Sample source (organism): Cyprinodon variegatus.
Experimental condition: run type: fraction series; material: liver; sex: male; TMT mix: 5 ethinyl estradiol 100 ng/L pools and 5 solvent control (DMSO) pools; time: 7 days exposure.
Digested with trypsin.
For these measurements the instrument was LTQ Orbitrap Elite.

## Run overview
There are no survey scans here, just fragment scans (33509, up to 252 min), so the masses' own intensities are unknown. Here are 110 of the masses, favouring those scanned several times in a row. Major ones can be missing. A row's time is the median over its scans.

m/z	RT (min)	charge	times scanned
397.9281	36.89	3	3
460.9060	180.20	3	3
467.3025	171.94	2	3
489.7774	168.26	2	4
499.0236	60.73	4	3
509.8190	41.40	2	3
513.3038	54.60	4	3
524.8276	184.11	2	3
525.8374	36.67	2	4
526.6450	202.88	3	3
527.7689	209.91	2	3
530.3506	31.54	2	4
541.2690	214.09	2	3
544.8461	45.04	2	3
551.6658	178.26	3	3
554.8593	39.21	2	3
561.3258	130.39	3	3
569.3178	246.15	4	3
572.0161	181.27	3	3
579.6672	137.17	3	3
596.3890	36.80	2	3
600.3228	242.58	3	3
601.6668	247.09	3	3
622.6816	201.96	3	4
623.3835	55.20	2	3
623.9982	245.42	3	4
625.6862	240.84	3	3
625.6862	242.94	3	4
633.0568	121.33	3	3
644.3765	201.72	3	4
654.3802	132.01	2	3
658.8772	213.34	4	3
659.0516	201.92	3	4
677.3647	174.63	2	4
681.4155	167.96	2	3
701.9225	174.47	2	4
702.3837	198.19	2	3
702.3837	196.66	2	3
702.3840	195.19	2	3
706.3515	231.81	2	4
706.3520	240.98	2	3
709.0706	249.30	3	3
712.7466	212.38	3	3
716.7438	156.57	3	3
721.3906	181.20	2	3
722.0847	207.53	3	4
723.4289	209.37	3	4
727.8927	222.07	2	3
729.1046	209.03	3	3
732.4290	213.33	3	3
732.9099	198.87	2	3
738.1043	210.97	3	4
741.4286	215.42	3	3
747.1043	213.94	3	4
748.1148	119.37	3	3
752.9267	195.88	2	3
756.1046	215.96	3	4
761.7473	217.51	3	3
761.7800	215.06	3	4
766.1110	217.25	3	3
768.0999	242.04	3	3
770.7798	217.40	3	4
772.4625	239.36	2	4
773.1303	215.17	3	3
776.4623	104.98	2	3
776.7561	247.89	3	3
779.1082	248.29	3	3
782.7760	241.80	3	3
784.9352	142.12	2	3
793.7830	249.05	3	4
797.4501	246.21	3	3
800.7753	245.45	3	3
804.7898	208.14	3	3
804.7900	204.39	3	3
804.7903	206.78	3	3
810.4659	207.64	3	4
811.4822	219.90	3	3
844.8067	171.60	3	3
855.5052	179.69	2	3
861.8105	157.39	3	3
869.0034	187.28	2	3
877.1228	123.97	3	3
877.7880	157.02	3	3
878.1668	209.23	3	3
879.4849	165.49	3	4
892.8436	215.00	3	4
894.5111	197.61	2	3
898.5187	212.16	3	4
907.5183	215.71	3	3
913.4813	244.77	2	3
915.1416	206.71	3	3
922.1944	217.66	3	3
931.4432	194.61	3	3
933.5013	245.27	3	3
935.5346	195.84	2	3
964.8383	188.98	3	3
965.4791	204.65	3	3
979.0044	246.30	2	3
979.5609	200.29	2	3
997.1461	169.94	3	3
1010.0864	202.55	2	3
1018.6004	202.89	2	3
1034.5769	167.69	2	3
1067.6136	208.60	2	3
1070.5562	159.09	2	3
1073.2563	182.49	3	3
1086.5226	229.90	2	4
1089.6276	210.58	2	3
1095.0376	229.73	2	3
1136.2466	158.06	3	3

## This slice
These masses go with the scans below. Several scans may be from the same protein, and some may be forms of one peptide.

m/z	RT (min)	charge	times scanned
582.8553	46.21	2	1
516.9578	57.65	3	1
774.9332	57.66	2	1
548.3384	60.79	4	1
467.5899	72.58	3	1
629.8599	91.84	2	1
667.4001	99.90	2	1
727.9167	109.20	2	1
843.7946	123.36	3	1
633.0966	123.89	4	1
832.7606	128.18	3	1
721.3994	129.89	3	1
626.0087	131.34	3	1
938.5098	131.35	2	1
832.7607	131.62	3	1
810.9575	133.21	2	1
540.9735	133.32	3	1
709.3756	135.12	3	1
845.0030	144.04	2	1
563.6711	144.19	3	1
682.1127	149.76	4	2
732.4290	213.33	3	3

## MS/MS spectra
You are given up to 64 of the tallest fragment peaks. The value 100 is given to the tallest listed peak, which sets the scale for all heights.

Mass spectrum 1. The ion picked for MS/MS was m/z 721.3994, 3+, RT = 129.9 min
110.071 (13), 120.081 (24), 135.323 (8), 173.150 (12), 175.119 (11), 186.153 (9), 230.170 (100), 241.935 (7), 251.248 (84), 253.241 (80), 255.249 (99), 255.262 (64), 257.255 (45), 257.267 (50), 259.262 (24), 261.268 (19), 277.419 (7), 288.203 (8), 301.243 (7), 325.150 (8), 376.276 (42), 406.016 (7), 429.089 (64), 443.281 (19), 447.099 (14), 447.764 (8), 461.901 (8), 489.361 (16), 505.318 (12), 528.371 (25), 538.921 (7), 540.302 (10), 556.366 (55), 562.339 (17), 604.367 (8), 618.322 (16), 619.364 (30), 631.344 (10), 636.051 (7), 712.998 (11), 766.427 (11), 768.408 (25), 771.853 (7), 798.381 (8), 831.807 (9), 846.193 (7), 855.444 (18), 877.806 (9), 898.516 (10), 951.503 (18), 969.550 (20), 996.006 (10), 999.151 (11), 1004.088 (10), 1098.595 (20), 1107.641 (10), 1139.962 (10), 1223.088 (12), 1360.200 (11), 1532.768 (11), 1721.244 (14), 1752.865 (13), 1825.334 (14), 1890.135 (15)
Candidates:
* (+229.16)-VNIPTSGAEIGGAFGGEK(+229.16) (almost certain)
Source protein: Alpha-aminoadipic semialdehyde dehydrogenase (A0A3Q2CLA6)
Ions assigned:
120.081 F immonium
230.170 intact tag
301.243 a1+
376.276 y1+
443.281 b2+
505.318 y2+
528.371 a3+
556.366 b3+
562.339 y3+
619.364 y4+
766.427 y5+
898.516 b7+
951.503 y8+
969.550 b8+
1098.595 b9+

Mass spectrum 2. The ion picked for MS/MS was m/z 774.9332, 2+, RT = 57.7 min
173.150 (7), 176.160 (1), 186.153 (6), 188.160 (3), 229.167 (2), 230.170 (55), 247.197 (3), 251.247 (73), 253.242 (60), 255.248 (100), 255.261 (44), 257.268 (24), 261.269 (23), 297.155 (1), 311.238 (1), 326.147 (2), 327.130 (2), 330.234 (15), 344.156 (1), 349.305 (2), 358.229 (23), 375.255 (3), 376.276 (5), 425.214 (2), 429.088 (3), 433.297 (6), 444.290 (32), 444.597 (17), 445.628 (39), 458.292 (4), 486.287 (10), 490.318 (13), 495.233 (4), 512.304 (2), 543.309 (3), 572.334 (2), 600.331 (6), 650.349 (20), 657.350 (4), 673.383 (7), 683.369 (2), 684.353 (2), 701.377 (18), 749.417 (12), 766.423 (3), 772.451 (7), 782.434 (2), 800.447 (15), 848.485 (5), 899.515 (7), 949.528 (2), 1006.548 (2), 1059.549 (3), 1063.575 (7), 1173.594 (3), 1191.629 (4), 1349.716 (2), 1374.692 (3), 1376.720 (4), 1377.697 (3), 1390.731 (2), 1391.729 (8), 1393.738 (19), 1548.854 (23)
Candidates:
* (+229.16)-QQGGTVVC(+57.02)GGK(+229.16) (almost certain)
Source protein: Alpha-aminoadipic semialdehyde dehydrogenase (A0A3Q2CLA6)
Ions assigned:
230.170 intact tag
330.234 a1+
344.156 internal QGGT
358.229 b1+
376.276 y1+
433.297 y2+
458.292 a2+
486.287 b2+
490.318 y3+
543.309 b3+
572.334 a4+
600.331 b4+
650.349 y4+
673.383 a5+
683.369 b5-H2O+
684.353 b5-NH3+
701.377 b5+
749.417 y5+
766.423 prec-NH3++
772.451 a6+
782.434 b6-H2O+
800.447 b6+
848.485 y6+
899.515 b7+
949.528 y7+
1006.548 y8+
1059.549 b8+
1063.575 y9+
1173.594 b10+
1191.629 y10+
1548.854 prec+

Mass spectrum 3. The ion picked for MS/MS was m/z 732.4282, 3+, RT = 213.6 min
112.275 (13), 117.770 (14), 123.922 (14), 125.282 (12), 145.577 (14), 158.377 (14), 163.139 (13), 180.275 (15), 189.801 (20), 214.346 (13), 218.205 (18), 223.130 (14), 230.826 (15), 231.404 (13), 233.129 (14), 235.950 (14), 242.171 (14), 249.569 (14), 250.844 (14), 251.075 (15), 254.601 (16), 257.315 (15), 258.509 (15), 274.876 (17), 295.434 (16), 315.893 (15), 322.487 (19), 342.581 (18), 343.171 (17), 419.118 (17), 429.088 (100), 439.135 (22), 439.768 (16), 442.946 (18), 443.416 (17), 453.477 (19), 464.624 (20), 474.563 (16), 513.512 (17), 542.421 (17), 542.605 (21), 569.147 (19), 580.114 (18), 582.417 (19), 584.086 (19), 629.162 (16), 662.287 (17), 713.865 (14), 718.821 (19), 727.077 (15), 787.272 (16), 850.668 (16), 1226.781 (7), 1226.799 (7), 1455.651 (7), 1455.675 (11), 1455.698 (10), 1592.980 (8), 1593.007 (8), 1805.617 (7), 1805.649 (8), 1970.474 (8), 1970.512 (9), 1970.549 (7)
Candidates: none found

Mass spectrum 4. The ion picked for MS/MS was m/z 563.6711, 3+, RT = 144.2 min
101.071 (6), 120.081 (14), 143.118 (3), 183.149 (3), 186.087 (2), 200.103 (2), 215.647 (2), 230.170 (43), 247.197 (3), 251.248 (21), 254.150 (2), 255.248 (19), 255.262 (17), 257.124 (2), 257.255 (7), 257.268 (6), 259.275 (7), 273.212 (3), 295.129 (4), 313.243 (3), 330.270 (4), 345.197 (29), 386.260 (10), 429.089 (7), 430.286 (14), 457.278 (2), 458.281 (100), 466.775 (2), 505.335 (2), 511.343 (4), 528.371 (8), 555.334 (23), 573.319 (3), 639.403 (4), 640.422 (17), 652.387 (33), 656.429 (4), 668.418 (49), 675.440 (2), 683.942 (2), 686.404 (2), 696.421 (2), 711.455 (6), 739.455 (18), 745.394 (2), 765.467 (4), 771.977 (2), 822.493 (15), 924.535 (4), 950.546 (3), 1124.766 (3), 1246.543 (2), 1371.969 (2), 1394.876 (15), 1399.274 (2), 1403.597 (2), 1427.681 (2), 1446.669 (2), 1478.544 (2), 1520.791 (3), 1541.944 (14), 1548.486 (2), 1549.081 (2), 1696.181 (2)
Candidates:
* (+229.16)-DLPLAQGIK(+229.16)FE (almost certain)
Source protein: Alpha-aminoadipic semialdehyde dehydrogenase (A0A3Q2CLA6)
Ions assigned:
101.071 Q immonium
120.081 F immonium
186.087 internal QG
200.103 internal AQ
230.170 intact tag
257.124 internal AQG
295.129 y2+
345.197 b1+
430.286 a2+
458.281 b2+
466.775 y6-H2O++
505.335 internal K(+229.16)F
528.371 internal GIK(+229.16)
555.334 b3+
640.422 a4+
652.387 y3+
656.429 internal QGIK(+229.16)
668.418 b4+
675.440 internal GIK(+229.16)F
711.455 a5+
739.455 b5+
765.467 y4+
822.493 y5+
924.535 b7+
950.546 y6+
1394.876 b9+
1541.944 b10+

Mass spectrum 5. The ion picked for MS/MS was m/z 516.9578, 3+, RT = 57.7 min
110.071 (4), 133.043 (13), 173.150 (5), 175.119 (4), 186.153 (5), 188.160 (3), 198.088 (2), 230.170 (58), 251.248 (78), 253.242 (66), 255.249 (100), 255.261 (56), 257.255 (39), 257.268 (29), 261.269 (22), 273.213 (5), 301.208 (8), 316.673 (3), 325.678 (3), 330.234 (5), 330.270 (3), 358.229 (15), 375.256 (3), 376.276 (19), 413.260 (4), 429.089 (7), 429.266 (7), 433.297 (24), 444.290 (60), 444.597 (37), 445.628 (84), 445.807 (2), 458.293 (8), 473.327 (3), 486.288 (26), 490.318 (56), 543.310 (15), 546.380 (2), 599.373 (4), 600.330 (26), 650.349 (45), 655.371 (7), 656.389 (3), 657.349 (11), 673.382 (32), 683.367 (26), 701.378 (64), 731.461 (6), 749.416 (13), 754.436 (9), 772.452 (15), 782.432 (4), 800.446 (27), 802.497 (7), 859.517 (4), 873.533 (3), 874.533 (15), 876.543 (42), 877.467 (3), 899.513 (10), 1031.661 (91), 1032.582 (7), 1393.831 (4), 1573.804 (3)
The same neutral mass as scan 2, in a different charge state and at about the same time. The peaks in common include that scan's b5+, b6+, b7+, y1+, y2+, y3+, y4+ and y5+.
Candidates:
* (+229.16)-QQGGTVVC(+57.02)GGK(+229.16) (almost certain)
Source protein: Alpha-aminoadipic semialdehyde dehydrogenase (A0A3Q2CLA6)
Ions assigned:
133.043 C(cam) immonium
230.170 intact tag
325.678 y4++
330.234 a1+
358.229 b1+
376.276 y1+
433.297 y2+
458.293 a2+
486.288 b2+
490.318 y3+
543.310 b3+
600.330 b4+
650.349 y4+
673.382 a5+
683.367 b5-H2O+
701.378 b5+
749.416 y5+
772.452 a6+
782.432 b6-H2O+
800.446 b6+
899.513 b7+

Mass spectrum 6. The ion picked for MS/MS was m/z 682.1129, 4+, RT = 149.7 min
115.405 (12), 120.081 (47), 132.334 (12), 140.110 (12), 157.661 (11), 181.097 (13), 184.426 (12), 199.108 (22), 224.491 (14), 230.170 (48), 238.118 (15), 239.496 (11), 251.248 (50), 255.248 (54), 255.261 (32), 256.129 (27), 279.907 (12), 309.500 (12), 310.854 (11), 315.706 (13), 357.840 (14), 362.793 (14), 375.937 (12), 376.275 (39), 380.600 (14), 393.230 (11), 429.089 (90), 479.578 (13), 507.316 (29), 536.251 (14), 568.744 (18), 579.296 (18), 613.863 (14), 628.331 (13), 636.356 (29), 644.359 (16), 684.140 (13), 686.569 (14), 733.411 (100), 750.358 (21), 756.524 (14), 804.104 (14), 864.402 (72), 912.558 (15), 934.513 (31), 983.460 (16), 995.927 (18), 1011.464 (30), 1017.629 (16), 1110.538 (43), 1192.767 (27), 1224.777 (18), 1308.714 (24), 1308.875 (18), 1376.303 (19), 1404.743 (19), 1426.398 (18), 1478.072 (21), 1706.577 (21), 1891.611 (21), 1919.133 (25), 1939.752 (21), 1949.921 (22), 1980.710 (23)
Candidates:
* (+229.16)-GYENGNFVGPTIISNVTPEMK(+229.16) (highly likely)
Source protein: Methylmalonate-semialdehyde/malonate-semialdehyde dehydrogenase [acylating], mitochondrial (A0A3Q2EJU0)
Ions assigned:
120.081 F immonium
230.170 intact tag
238.118 internal GPT-H2O
256.129 internal GPT
376.275 y1+
507.316 y2+
579.296 b3+
636.356 y3+
733.411 y4+
750.358 b5+
864.402 b6+
1011.464 b7+
1110.538 b8+

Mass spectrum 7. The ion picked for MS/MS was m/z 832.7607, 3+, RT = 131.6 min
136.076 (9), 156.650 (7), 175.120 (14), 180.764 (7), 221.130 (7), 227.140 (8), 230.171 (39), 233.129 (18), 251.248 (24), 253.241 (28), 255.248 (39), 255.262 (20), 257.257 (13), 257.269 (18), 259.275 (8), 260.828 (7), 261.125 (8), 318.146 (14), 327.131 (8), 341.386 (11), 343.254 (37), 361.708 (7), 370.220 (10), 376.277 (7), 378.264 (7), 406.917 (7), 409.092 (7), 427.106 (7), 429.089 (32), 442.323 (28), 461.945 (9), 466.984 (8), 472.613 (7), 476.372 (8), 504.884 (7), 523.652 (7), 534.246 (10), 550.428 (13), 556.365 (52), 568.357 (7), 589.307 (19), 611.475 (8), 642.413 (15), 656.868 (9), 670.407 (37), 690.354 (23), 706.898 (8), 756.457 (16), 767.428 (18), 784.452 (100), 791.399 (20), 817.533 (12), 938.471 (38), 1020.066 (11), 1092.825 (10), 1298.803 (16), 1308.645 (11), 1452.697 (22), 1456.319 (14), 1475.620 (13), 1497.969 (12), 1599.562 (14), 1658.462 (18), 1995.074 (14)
Candidates:
* (+229.16)-LVNNNPYGN(+0.98)GTAIFTTNGATAR (highly likely)
Source protein: Methylmalonate-semialdehyde/malonate-semialdehyde dehydrogenase [acylating], mitochondrial (A0A3Q2EJU0)
Ions assigned:
136.076 Y immonium
175.120 y1+
230.171 intact tag
318.146 internal PYG
343.254 b1+
442.323 b2+
556.365 b3+
589.307 y6+
642.413 a4+
670.407 b4+
690.354 y7+
756.457 a5+
767.428 b5-NH3+
784.452 b5+
791.399 y8+
938.471 y9+
1452.697 y15+

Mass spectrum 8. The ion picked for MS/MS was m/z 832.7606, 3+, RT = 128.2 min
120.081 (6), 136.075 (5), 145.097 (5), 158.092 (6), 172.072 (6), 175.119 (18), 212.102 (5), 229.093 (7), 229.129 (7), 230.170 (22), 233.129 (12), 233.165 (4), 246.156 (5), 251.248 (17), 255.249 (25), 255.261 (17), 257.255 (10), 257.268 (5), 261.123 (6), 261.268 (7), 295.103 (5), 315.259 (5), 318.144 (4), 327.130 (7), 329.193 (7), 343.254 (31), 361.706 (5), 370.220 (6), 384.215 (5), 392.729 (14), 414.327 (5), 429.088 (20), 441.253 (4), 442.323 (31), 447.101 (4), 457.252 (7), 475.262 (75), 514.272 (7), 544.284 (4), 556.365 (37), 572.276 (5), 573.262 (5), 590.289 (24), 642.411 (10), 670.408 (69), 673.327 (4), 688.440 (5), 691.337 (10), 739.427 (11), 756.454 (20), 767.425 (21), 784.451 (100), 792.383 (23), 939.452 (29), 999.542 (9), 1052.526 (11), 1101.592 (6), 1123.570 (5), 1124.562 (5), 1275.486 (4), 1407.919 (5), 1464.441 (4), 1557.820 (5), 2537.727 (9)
The same precursor as scan 7, but 3 min earlier. A modification may sit on another residue here, which would move the fragments between the two sites. Recurring here: that scan's b1+, b2+, b3+, b4+, b5+ and y1+.
Candidates:
* (+229.16)-LVNNNPYGNGTAIFTTN(+0.98)GATAR (almost certain)
Source protein: Methylmalonate-semialdehyde/malonate-semialdehyde dehydrogenase [acylating], mitochondrial (A0A3Q2EJU0)
Ions assigned:
120.081 F immonium
136.075 Y immonium
158.092 y1-NH3+
172.072 internal GN
175.119 y1+
212.102 internal NP
229.093 internal NN
229.129 y2-NH3+
230.170 intact tag
233.129 internal PY-CO
246.156 y2+
261.123 internal PY
315.259 a1+
318.144 internal PYG
329.193 y3-H2O+
343.254 b1+
414.327 a2+
442.323 b2+
457.252 y5-H2O+
475.262 y5+
556.365 b3+
572.276 y6-H2O+
573.262 y6-NH3+
590.289 y6+
642.411 a4+
670.408 b4+
673.327 y7-H2O+
691.337 y7+
756.454 a5+
767.425 b5-NH3+
784.451 b5+
792.383 y8+
939.452 y9+
1052.526 y10+
1101.592 b8+
1123.570 y11+
1557.820 b13+

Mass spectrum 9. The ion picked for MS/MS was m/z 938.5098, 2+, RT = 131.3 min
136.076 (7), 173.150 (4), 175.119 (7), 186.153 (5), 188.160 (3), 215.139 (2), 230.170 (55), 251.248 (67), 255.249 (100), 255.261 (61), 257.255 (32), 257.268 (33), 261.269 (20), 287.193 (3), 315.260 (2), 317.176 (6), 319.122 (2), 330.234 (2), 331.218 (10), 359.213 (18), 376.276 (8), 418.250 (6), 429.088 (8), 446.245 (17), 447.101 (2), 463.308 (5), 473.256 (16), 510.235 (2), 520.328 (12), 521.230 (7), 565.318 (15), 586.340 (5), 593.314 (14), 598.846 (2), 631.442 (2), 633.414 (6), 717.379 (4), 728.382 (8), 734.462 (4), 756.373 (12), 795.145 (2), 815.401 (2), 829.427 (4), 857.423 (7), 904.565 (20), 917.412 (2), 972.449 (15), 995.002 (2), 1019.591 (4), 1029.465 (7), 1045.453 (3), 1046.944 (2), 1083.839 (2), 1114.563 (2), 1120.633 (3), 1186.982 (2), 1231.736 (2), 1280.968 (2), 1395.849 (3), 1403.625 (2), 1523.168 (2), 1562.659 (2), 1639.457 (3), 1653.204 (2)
Candidates:
* (+229.16)-ESFYTN(+0.98)GLTLGSK(+229.16) (almost certain)
Source protein: Profilin (A0A3Q2CN37)
Ions assigned:
136.076 Y immonium
230.170 intact tag
331.218 a1+
359.213 b1+
376.276 y1+
418.250 a2+
446.245 b2+
463.308 y2+
520.328 y3+
565.318 a3+
593.314 b3+
633.414 y4+
728.382 a4+
734.462 y5+
756.373 b4+
829.427 a5+
857.423 b5+
904.565 y7+
972.449 b6+
1019.591 y8+
1029.465 b7+
1120.633 y9+

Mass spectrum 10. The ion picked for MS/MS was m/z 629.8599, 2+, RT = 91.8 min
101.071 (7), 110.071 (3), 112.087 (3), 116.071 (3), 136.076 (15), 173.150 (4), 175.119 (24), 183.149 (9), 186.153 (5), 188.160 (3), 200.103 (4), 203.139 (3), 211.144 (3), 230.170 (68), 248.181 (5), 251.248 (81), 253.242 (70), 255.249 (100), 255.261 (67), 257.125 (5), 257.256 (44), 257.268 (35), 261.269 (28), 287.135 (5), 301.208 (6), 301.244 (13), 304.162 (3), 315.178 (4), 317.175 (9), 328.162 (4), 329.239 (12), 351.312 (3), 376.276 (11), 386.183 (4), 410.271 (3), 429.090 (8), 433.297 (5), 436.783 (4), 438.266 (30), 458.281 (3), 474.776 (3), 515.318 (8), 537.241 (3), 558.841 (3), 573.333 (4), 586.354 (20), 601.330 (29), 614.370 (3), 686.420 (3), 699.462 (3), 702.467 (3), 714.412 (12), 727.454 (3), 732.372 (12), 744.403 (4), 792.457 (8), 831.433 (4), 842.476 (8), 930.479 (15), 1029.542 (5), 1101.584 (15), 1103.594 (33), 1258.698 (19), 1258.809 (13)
Candidates:
* (+229.16)-VWAQQIER (highly likely)
Source protein: Protein odr-4 homolog (A0A3Q2EBJ9)
Ions assigned:
101.071 Q immonium
112.087 R-NH3 immonium
175.119 y1+
230.170 intact tag
287.135 y2-NH3+
301.244 a1+
304.162 y2+
329.239 b1+
515.318 b2+
586.354 b3+
686.420 a4+
714.412 b4+
744.403 y6+
842.476 b5+
930.479 y7+

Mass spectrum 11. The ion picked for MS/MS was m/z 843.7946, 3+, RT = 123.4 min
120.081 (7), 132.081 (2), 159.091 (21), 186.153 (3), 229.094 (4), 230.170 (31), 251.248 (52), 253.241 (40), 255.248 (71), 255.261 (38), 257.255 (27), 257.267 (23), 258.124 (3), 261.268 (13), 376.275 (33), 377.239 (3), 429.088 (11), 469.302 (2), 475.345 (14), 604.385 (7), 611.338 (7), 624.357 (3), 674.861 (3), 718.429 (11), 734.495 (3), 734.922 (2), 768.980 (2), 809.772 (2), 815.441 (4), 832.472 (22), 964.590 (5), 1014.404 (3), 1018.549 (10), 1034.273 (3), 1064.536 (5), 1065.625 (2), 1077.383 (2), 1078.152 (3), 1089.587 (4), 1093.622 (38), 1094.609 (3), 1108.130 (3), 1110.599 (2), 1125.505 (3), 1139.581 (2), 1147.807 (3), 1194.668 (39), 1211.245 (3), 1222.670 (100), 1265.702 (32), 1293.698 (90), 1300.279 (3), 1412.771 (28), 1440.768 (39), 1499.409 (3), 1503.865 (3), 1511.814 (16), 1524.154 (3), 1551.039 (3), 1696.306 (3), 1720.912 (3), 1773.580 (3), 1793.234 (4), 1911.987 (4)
Candidates:
* (+229.16)-FK(+229.16)TEEEAFAWNNEVK(+229.16) (almost certain)
Source protein: Alpha-aminoadipic semialdehyde dehydrogenase (A0A3Q2CLA6)
Ions assigned:
120.081 F immonium
159.091 W immonium
229.094 internal NN
230.170 intact tag
258.124 internal AW
376.275 y1+
377.239 b1+
475.345 y2+
604.385 y3+
718.429 y4+
734.495 b2+
815.441 y5-NH3+
832.472 y5+
964.590 b4+
1018.549 y6+
1089.587 y7+
1093.622 b5+
1194.668 a6+
1222.670 b6+
1293.698 b7+
1440.768 b8+
1511.814 b9+

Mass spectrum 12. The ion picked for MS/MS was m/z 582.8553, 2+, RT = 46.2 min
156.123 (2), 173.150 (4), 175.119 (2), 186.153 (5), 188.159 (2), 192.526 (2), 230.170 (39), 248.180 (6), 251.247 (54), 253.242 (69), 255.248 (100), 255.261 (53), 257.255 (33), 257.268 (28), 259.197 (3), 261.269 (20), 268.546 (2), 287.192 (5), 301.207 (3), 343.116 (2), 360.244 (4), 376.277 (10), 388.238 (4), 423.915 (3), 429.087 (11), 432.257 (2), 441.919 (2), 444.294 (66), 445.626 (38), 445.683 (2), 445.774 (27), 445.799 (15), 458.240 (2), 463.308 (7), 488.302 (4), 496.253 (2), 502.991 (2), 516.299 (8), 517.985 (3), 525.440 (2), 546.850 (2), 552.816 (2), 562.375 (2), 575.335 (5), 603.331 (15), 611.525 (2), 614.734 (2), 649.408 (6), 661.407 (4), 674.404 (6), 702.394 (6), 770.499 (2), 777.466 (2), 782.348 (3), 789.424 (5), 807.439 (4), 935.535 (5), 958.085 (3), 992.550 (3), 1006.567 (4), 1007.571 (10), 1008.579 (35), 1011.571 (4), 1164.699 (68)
Candidates:
* (+229.16)-GTQSVSK(+229.16) (highly likely)
Source protein: RAN guanine nucleotide release factor (A0A3Q2CCW0)
Ions assigned:
230.170 intact tag
259.197 a1+
287.192 b1+
360.244 a2+
376.277 y1+
388.238 b2+
463.308 y2+
488.302 a3+
516.299 b3+
562.375 y3+
575.335 a4+
603.331 b4+
649.408 y4+
674.404 a5+
702.394 b5+
777.466 y5+
789.424 b6+
1164.699 prec+

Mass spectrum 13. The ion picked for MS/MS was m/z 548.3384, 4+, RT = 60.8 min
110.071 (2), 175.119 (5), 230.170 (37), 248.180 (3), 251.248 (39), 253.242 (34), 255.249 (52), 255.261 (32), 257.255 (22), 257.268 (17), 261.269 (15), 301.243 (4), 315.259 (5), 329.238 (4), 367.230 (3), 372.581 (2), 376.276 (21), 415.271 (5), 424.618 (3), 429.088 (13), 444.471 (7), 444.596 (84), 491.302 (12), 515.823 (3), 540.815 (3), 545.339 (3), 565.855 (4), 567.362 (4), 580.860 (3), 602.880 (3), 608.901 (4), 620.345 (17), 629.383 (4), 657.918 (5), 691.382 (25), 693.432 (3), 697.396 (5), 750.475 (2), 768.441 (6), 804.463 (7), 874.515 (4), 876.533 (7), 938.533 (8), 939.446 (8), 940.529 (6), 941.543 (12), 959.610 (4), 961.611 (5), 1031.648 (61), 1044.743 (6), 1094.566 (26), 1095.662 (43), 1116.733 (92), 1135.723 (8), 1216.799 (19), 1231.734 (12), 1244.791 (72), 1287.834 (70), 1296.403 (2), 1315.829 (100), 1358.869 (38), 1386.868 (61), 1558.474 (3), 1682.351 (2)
Candidates:
* (+229.16)-K(+229.16)K(+229.16)GDQAAIAEDK(+229.16) (almost certain)
Source protein: Protein canopy homolog 3 (A0A3Q2CES6)
Ions assigned:
230.170 intact tag
376.276 y1+
491.302 y2+
620.345 y3+
691.382 y4+
750.475 b8++
804.463 y5+
1095.662 prec++
1116.733 b4+
1216.799 a5+
1244.791 b5+
1287.834 a6+
1315.829 b6+
1358.869 a7+
1386.868 b7+

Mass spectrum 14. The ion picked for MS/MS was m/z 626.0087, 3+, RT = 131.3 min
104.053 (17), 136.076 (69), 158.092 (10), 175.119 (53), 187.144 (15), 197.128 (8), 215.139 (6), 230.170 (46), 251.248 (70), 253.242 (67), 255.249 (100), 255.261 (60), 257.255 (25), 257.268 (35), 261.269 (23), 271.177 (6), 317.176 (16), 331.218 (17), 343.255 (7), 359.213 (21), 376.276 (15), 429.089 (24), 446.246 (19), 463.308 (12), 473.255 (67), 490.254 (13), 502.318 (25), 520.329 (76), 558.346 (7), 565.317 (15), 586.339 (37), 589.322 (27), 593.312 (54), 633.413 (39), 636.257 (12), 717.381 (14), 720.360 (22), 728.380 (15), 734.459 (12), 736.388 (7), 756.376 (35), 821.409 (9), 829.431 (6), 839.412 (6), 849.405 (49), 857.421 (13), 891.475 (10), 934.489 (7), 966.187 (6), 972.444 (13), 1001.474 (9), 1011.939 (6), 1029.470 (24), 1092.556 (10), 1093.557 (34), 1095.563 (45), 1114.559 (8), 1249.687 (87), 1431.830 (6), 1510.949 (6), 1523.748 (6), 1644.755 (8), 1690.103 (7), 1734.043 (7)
Same neutral mass as scan 9, in a different charge state and at about the same time. The peaks in common include that scan's b5+, b6+, b7+, y1+, y2+, y3+, y4+ and y5+.
Candidates:
* (+229.16)-ESFYTN(+0.98)GLTLGSK(+229.16) (highly likely)
Source protein: Profilin (A0A3Q2CN37)
Ions assigned:
136.076 Y immonium
230.170 intact tag
331.218 a1+
359.213 b1+
376.276 y1+
446.246 b2+
463.308 y2+
502.318 y3-H2O+
520.329 y3+
565.317 a3+
593.312 b3+
633.413 y4+
728.380 a4+
734.459 y5+
756.376 b4+
829.431 a5+
839.412 b5-H2O+
857.421 b5+
972.444 b6+
1001.474 a7+
1029.470 b7+

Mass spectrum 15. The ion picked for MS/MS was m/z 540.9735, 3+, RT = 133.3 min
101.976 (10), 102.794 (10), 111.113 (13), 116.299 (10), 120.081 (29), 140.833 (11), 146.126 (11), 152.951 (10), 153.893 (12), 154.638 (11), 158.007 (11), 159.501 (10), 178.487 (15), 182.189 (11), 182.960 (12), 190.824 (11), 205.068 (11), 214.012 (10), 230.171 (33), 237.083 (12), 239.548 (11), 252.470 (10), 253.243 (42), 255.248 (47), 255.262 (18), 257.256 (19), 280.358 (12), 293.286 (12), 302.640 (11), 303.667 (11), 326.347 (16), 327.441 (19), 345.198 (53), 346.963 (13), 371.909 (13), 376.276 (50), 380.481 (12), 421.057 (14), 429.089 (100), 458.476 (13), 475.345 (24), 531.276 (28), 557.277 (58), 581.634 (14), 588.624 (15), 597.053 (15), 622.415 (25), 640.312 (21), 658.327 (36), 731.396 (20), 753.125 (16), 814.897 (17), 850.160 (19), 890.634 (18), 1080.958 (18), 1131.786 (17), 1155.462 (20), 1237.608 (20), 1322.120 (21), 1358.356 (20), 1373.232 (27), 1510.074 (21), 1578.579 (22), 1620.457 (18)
Candidates:
* (+229.16)-DPDTPIMFVK(+229.16) (almost certain)
Source protein: Villin-like (A0A3Q2DU36)
Ions assigned:
120.081 F immonium
230.171 intact tag
345.198 b1+
376.276 y1+
475.345 y2+
557.277 b3+
622.415 y3+
640.312 b4-H2O+
658.327 b4+

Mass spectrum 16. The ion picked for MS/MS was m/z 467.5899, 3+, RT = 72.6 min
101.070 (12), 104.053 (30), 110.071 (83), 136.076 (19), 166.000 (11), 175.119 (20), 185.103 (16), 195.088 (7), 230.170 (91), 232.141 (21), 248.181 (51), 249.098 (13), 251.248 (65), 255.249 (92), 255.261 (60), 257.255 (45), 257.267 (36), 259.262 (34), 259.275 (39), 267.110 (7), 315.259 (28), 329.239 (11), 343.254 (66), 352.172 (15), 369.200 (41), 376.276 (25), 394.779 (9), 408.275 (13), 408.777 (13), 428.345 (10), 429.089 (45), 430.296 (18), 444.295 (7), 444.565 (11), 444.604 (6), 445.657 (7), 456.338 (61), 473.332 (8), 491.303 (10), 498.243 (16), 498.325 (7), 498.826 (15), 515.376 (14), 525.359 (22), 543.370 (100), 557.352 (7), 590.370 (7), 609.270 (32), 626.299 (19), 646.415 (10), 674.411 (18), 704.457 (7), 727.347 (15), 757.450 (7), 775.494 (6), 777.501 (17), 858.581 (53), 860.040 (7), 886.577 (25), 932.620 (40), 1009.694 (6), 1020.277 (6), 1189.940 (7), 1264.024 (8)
Candidates:
* (+229.16)-LLSMTQEHGR (almost certain)
Source protein: Zgc:162816 (A0A3Q2E803)
Ions assigned:
101.070 Q immonium
104.053 M immonium
110.071 H immonium
175.119 y1+
185.103 y3++
230.170 intact tag
232.141 y2+
315.259 a1+
343.254 b1+
352.172 y3-NH3+
369.200 y3+
428.345 a2+
456.338 b2+
498.243 y4+
515.376 a3+
525.359 b3-H2O+
543.370 b3+
609.270 y5-NH3+
626.299 y5+
646.415 a4+
674.411 b4+
727.347 y6+
757.450 b5-H2O+

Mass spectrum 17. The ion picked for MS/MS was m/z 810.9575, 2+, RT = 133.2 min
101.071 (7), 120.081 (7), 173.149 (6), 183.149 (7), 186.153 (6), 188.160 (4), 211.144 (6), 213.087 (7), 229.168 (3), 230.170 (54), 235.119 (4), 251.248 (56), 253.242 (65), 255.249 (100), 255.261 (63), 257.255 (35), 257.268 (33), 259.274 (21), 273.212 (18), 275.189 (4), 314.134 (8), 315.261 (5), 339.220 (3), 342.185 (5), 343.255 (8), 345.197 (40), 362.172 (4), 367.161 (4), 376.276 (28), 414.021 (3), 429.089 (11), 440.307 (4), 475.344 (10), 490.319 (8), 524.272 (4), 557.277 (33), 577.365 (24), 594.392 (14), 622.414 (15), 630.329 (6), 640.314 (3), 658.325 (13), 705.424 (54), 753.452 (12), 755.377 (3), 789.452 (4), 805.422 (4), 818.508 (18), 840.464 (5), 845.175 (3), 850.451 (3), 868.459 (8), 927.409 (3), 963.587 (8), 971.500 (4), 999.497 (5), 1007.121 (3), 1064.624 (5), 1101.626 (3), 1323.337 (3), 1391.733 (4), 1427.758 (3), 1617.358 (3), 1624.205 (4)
The same neutral mass as scan 15, at another charge and at about the same time. Recurring here: scan 15's b1+, b3+, b4+, y1+, y2+ and y3+.
Candidates:
* (+229.16)-DPDTPIMFVK(+229.16) (almost certain)
Source protein: Villin-like (A0A3Q2DU36)
Ions assigned:
120.081 F immonium
230.170 intact tag
314.134 internal PDT
342.185 internal PIM
345.197 b1+
376.276 y1+
475.344 y2+
524.272 internal PDTPI
557.277 b3+
622.414 y3+
630.329 a4+
640.314 b4-H2O+
658.325 b4+
753.452 y4+
755.377 b5+
840.464 a6+
850.451 b6-H2O+
868.459 b6+
963.587 y6+
971.500 a7+
999.497 b7+
1064.624 y7+
Likely interfering peptide: (+229.16)-IPHQLFINGEFVDAEGGK(+229.16) (3+), giving b2+ 440.307, y3+ 490.319, b3+ 577.365, b4+ 705.424, y6+ 805.422, b5+ 818.508

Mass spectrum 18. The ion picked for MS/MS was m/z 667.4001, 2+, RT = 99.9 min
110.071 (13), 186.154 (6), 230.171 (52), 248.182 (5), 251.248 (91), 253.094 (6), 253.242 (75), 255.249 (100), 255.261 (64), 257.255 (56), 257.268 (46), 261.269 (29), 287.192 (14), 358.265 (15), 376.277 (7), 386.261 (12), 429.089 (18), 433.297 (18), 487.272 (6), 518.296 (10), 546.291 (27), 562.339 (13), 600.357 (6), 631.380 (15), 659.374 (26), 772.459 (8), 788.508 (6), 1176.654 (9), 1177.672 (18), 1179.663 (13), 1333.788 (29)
Candidates:
* (+229.16)-GVC(+57.02)LIEGK(+229.16) (almost certain)
Source protein: Protein odr-4 homolog (A0A3Q2EBJ9)
Ions assigned:
230.171 intact tag
287.192 b1+
358.265 a2+
376.277 y1+
386.261 b2+
433.297 y2+
518.296 a3+
546.291 b3+
562.339 y3+
631.380 a4+
659.374 b4+
772.459 b5+
788.508 y5+
1333.788 prec+

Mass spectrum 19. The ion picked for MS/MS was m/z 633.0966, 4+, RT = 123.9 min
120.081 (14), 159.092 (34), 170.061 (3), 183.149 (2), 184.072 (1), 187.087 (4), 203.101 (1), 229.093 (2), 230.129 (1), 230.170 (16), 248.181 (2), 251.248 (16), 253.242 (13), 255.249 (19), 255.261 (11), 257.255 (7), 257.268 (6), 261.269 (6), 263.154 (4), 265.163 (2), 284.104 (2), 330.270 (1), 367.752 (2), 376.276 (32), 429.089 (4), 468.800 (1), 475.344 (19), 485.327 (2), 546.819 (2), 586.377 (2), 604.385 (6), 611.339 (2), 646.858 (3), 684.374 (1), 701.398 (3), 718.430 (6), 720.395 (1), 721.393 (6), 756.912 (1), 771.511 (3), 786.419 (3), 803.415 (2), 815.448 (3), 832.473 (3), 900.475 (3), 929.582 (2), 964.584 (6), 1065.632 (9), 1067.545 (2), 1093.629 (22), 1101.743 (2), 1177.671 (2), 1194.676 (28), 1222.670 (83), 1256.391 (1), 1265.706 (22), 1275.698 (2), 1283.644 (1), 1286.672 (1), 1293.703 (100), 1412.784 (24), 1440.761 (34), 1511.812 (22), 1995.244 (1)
The same neutral mass as scan 11, at another charge. The peaks in common include scan 11's b6+, b7+, b9+, y1+, y2+, y3+, y4+ and y5+.
Candidates:
* (+229.16)-FK(+229.16)TEEEAFAWNNEVK(+229.16) (almost certain)
Source protein: Alpha-aminoadipic semialdehyde dehydrogenase (A0A3Q2CLA6)
Ions assigned:
120.081 F immonium
159.092 W immonium
229.093 internal NN
230.170 intact tag
367.752 b2++
376.276 y1+
475.344 y2+
586.377 y3-H2O+
604.385 y3+
701.398 y4-NH3+
718.430 y4+
815.448 y5-NH3+
832.473 y5+
964.584 b4+
1065.632 a5+
1093.629 b5+
1194.676 a6+
1222.670 b6+
1265.706 a7+
1275.698 b7-H2O+
1293.703 b7+
1511.812 b9+

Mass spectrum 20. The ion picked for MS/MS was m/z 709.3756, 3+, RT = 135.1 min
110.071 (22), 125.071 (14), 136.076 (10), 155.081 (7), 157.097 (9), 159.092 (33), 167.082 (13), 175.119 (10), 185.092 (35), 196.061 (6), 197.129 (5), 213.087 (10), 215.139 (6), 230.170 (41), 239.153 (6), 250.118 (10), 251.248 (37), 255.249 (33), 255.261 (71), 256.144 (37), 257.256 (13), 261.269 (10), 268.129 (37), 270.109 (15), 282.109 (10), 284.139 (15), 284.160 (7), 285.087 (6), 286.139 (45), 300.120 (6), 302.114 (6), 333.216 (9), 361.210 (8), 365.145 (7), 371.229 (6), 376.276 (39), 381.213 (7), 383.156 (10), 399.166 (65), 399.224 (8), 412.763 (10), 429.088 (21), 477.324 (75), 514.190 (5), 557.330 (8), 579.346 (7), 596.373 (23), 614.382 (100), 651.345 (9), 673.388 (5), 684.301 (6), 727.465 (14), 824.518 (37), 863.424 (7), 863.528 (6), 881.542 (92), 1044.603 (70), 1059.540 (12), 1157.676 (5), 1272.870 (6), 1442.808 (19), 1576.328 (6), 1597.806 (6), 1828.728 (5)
Candidates:
* IGDPWDPSTLYGPLHTK(+229.16) (almost certain)
Source protein: Alpha-aminoadipic semialdehyde dehydrogenase (A0A3Q2CLA6)
Ions assigned:
110.071 H immonium
136.076 Y immonium
155.081 internal GP
157.097 internal PS-CO
159.092 W immonium
167.082 internal PS-H2O
185.092 internal PS
197.129 internal TL-H2O
213.087 internal DP
215.139 internal TL
230.170 intact tag
256.144 internal PW-CO
268.129 b3-H2O+
270.109 internal GDP
282.109 internal DPS-H2O
284.139 internal PW
286.139 b3+
300.120 internal DPS
302.114 internal WD
376.276 y1+
399.166 internal DPW
399.224 internal PSTL
412.763 y5++
477.324 y2+
514.190 internal DPWD
579.346 y8++
596.373 y3-H2O+
614.382 y3+
673.388 y10++
684.301 b6+
727.465 y4+
824.518 y5+
863.528 y6-H2O+
881.542 y6+
1044.603 y7+
1442.808 y11+

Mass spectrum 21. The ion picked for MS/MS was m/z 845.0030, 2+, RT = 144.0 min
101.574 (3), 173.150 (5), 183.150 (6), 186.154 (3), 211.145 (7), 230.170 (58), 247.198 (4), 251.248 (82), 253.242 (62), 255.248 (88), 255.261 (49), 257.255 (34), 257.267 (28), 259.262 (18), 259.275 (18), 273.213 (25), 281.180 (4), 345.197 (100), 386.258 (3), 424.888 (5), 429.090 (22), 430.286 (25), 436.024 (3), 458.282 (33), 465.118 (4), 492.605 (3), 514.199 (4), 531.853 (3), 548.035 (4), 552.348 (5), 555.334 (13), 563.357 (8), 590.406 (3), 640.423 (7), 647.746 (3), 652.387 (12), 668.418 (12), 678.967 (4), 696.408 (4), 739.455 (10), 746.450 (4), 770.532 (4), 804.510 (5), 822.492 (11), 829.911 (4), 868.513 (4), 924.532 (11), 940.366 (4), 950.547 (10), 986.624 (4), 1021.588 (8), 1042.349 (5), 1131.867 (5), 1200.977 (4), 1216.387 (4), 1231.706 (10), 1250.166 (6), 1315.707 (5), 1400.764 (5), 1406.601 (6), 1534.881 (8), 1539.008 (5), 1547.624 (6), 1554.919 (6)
The same neutral mass as scan 4, in a different charge state and at about the same time. Recurring here: scan 4's b2+, b3+, b4+, b5+, b7+, y3+, y5+ and y6+.
Candidates:
* (+229.16)-DLPLAQGIK(+229.16)FE (almost certain)
Source protein: Alpha-aminoadipic semialdehyde dehydrogenase (A0A3Q2CLA6)
Ions assigned:
230.170 intact tag
345.197 b1+
430.286 a2+
458.282 b2+
555.334 b3+
640.423 a4+
652.387 y3+
668.418 b4+
739.455 b5+
822.492 y5+
924.532 b7+
950.547 y6+
1021.588 y7+

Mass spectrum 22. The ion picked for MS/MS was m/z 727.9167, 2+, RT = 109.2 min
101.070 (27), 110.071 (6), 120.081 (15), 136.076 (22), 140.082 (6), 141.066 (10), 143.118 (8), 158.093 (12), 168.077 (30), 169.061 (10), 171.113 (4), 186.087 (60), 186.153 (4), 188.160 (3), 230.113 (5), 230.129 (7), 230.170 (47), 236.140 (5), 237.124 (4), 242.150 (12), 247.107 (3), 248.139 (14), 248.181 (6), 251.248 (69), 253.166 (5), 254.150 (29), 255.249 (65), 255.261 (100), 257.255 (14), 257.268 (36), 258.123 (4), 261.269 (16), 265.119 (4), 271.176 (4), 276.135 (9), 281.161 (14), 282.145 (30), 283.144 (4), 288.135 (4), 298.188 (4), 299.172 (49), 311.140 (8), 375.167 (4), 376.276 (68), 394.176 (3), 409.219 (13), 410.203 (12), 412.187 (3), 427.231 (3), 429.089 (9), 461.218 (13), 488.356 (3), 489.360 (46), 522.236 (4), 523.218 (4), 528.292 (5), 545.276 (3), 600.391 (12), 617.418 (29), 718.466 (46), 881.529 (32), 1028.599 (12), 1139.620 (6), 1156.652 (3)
Candidates:
* QGIQFYTQIK(+229.16) (almost certain)
Source protein: Methylmalonate-semialdehyde/malonate-semialdehyde dehydrogenase [acylating], mitochondrial (A0A3Q2EJU0)
Ions assigned:
101.070 a1+
120.081 F immonium
136.076 Y immonium
143.118 internal GI-CO
158.093 a2+
168.077 b2-H2O+
169.061 b2-NH3+
171.113 internal GI
186.087 b2+
230.113 internal TQ
230.170 intact tag
237.124 internal YT-CO
242.150 internal IQ
247.107 internal YT-H2O
248.139 internal QF-CO
265.119 internal YT
271.176 a3+
276.135 internal QF
281.161 b3-H2O+
282.145 b3-NH3+
283.144 internal FY-CO
299.172 b3+
311.140 internal FY
376.276 y1+
394.176 internal FYT-H2O
409.219 b4-H2O+
410.203 b4-NH3+
412.187 internal FYT
427.231 b4+
489.360 y2+
600.391 y3-NH3+
617.418 y3+
718.466 y4+
881.529 y5+
1028.599 y6+
1139.620 y7-NH3+
1156.652 y7+

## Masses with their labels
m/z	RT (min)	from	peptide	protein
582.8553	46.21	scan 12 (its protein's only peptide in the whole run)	(+229.16)-GTQSVSK(+229.16)	RAN guanine nucleotide release factor (A0A3Q2CCW0) (rests on one peptide)
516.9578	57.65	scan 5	(+229.16)-QQGGTVVC(+57.02)GGK(+229.16)	Alpha-aminoadipic semialdehyde dehydrogenase (A0A3Q2CLA6)
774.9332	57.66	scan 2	(+229.16)-QQGGTVVC(+57.02)GGK(+229.16)	Alpha-aminoadipic semialdehyde dehydrogenase (A0A3Q2CLA6)
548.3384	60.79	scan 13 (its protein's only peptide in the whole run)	(+229.16)-K(+229.16)K(+229.16)GDQAAIAEDK(+229.16)	Protein canopy homolog 3 (A0A3Q2CES6) (rests on one peptide)
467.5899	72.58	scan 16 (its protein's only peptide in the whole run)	(+229.16)-LLSMTQEHGR	Zgc:162816 (A0A3Q2E803) (rests on one peptide)
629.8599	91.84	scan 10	(+229.16)-VWAQQIER	Protein odr-4 homolog (A0A3Q2EBJ9)
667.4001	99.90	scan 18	(+229.16)-GVC(+57.02)LIEGK(+229.16)	Protein odr-4 homolog (A0A3Q2EBJ9)
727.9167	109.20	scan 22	QGIQFYTQIK(+229.16)	Methylmalonate-semialdehyde/malonate-semialdehyde dehydrogenase [acylating], mitochondrial (A0A3Q2EJU0)
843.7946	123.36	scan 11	(+229.16)-FK(+229.16)TEEEAFAWNNEVK(+229.16)	Alpha-aminoadipic semialdehyde dehydrogenase (A0A3Q2CLA6)
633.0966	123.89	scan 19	(+229.16)-FK(+229.16)TEEEAFAWNNEVK(+229.16)	Alpha-aminoadipic semialdehyde dehydrogenase (A0A3Q2CLA6)
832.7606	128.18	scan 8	(+229.16)-LVNNNPYGNGTAIFTTN(+0.98)GATAR	Methylmalonate-semialdehyde/malonate-semialdehyde dehydrogenase [acylating], mitochondrial (A0A3Q2EJU0)
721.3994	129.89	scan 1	(+229.16)-VNIPTSGAEIGGAFGGEK(+229.16)	Alpha-aminoadipic semialdehyde dehydrogenase (A0A3Q2CLA6)
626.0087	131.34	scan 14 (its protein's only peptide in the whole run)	(+229.16)-ESFYTN(+0.98)GLTLGSK(+229.16)	Profilin (A0A3Q2CN37) (rests on one peptide)
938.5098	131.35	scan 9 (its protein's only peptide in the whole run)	(+229.16)-ESFYTN(+0.98)GLTLGSK(+229.16)	Profilin (A0A3Q2CN37) (rests on one peptide)
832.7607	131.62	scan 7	(+229.16)-LVNNNPYGN(+0.98)GTAIFTTNGATAR	Methylmalonate-semialdehyde/malonate-semialdehyde dehydrogenase [acylating], mitochondrial (A0A3Q2EJU0)
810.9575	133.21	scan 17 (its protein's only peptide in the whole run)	(+229.16)-DPDTPIMFVK(+229.16)	Villin-like (A0A3Q2DU36) (rests on one peptide)
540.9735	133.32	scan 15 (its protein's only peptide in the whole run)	(+229.16)-DPDTPIMFVK(+229.16)	Villin-like (A0A3Q2DU36) (rests on one peptide)
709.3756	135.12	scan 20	IGDPWDPSTLYGPLHTK(+229.16)	Alpha-aminoadipic semialdehyde dehydrogenase (A0A3Q2CLA6)
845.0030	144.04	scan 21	(+229.16)-DLPLAQGIK(+229.16)FE	Alpha-aminoadipic semialdehyde dehydrogenase (A0A3Q2CLA6)
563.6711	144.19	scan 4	(+229.16)-DLPLAQGIK(+229.16)FE	Alpha-aminoadipic semialdehyde dehydrogenase (A0A3Q2CLA6)
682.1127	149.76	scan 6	(+229.16)-GYENGNFVGPTIISNVTPEMK(+229.16)	Methylmalonate-semialdehyde/malonate-semialdehyde dehydrogenase [acylating], mitochondrial (A0A3Q2EJU0)
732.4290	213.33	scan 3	likely an ethoxylated polymer, one of a series with steps of C2H4O	-

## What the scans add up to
- Scans 1, 2, 4, 5, 11, 19, 20 and 21: 5 peptides of Alpha-aminoadipic semialdehyde dehydrogenase (A0A3Q2CLA6). These scans cover residues 362-378, 393-403, 441-455, 486-503 and 532-542 of its 542 residues.
- Scans 6, 7, 8 and 22: 3 peptides of Methylmalonate-semialdehyde/malonate-semialdehyde dehydrogenase [acylating], mitochondrial (A0A3Q2EJU0). These scans cover residues 383-403, 428-449 and 492-501 of its 526 residues.
- Scans 10 and 18: 2 peptides of Protein odr-4 homolog (A0A3Q2EBJ9). These scans cover residues 202-217 of its 428 residues.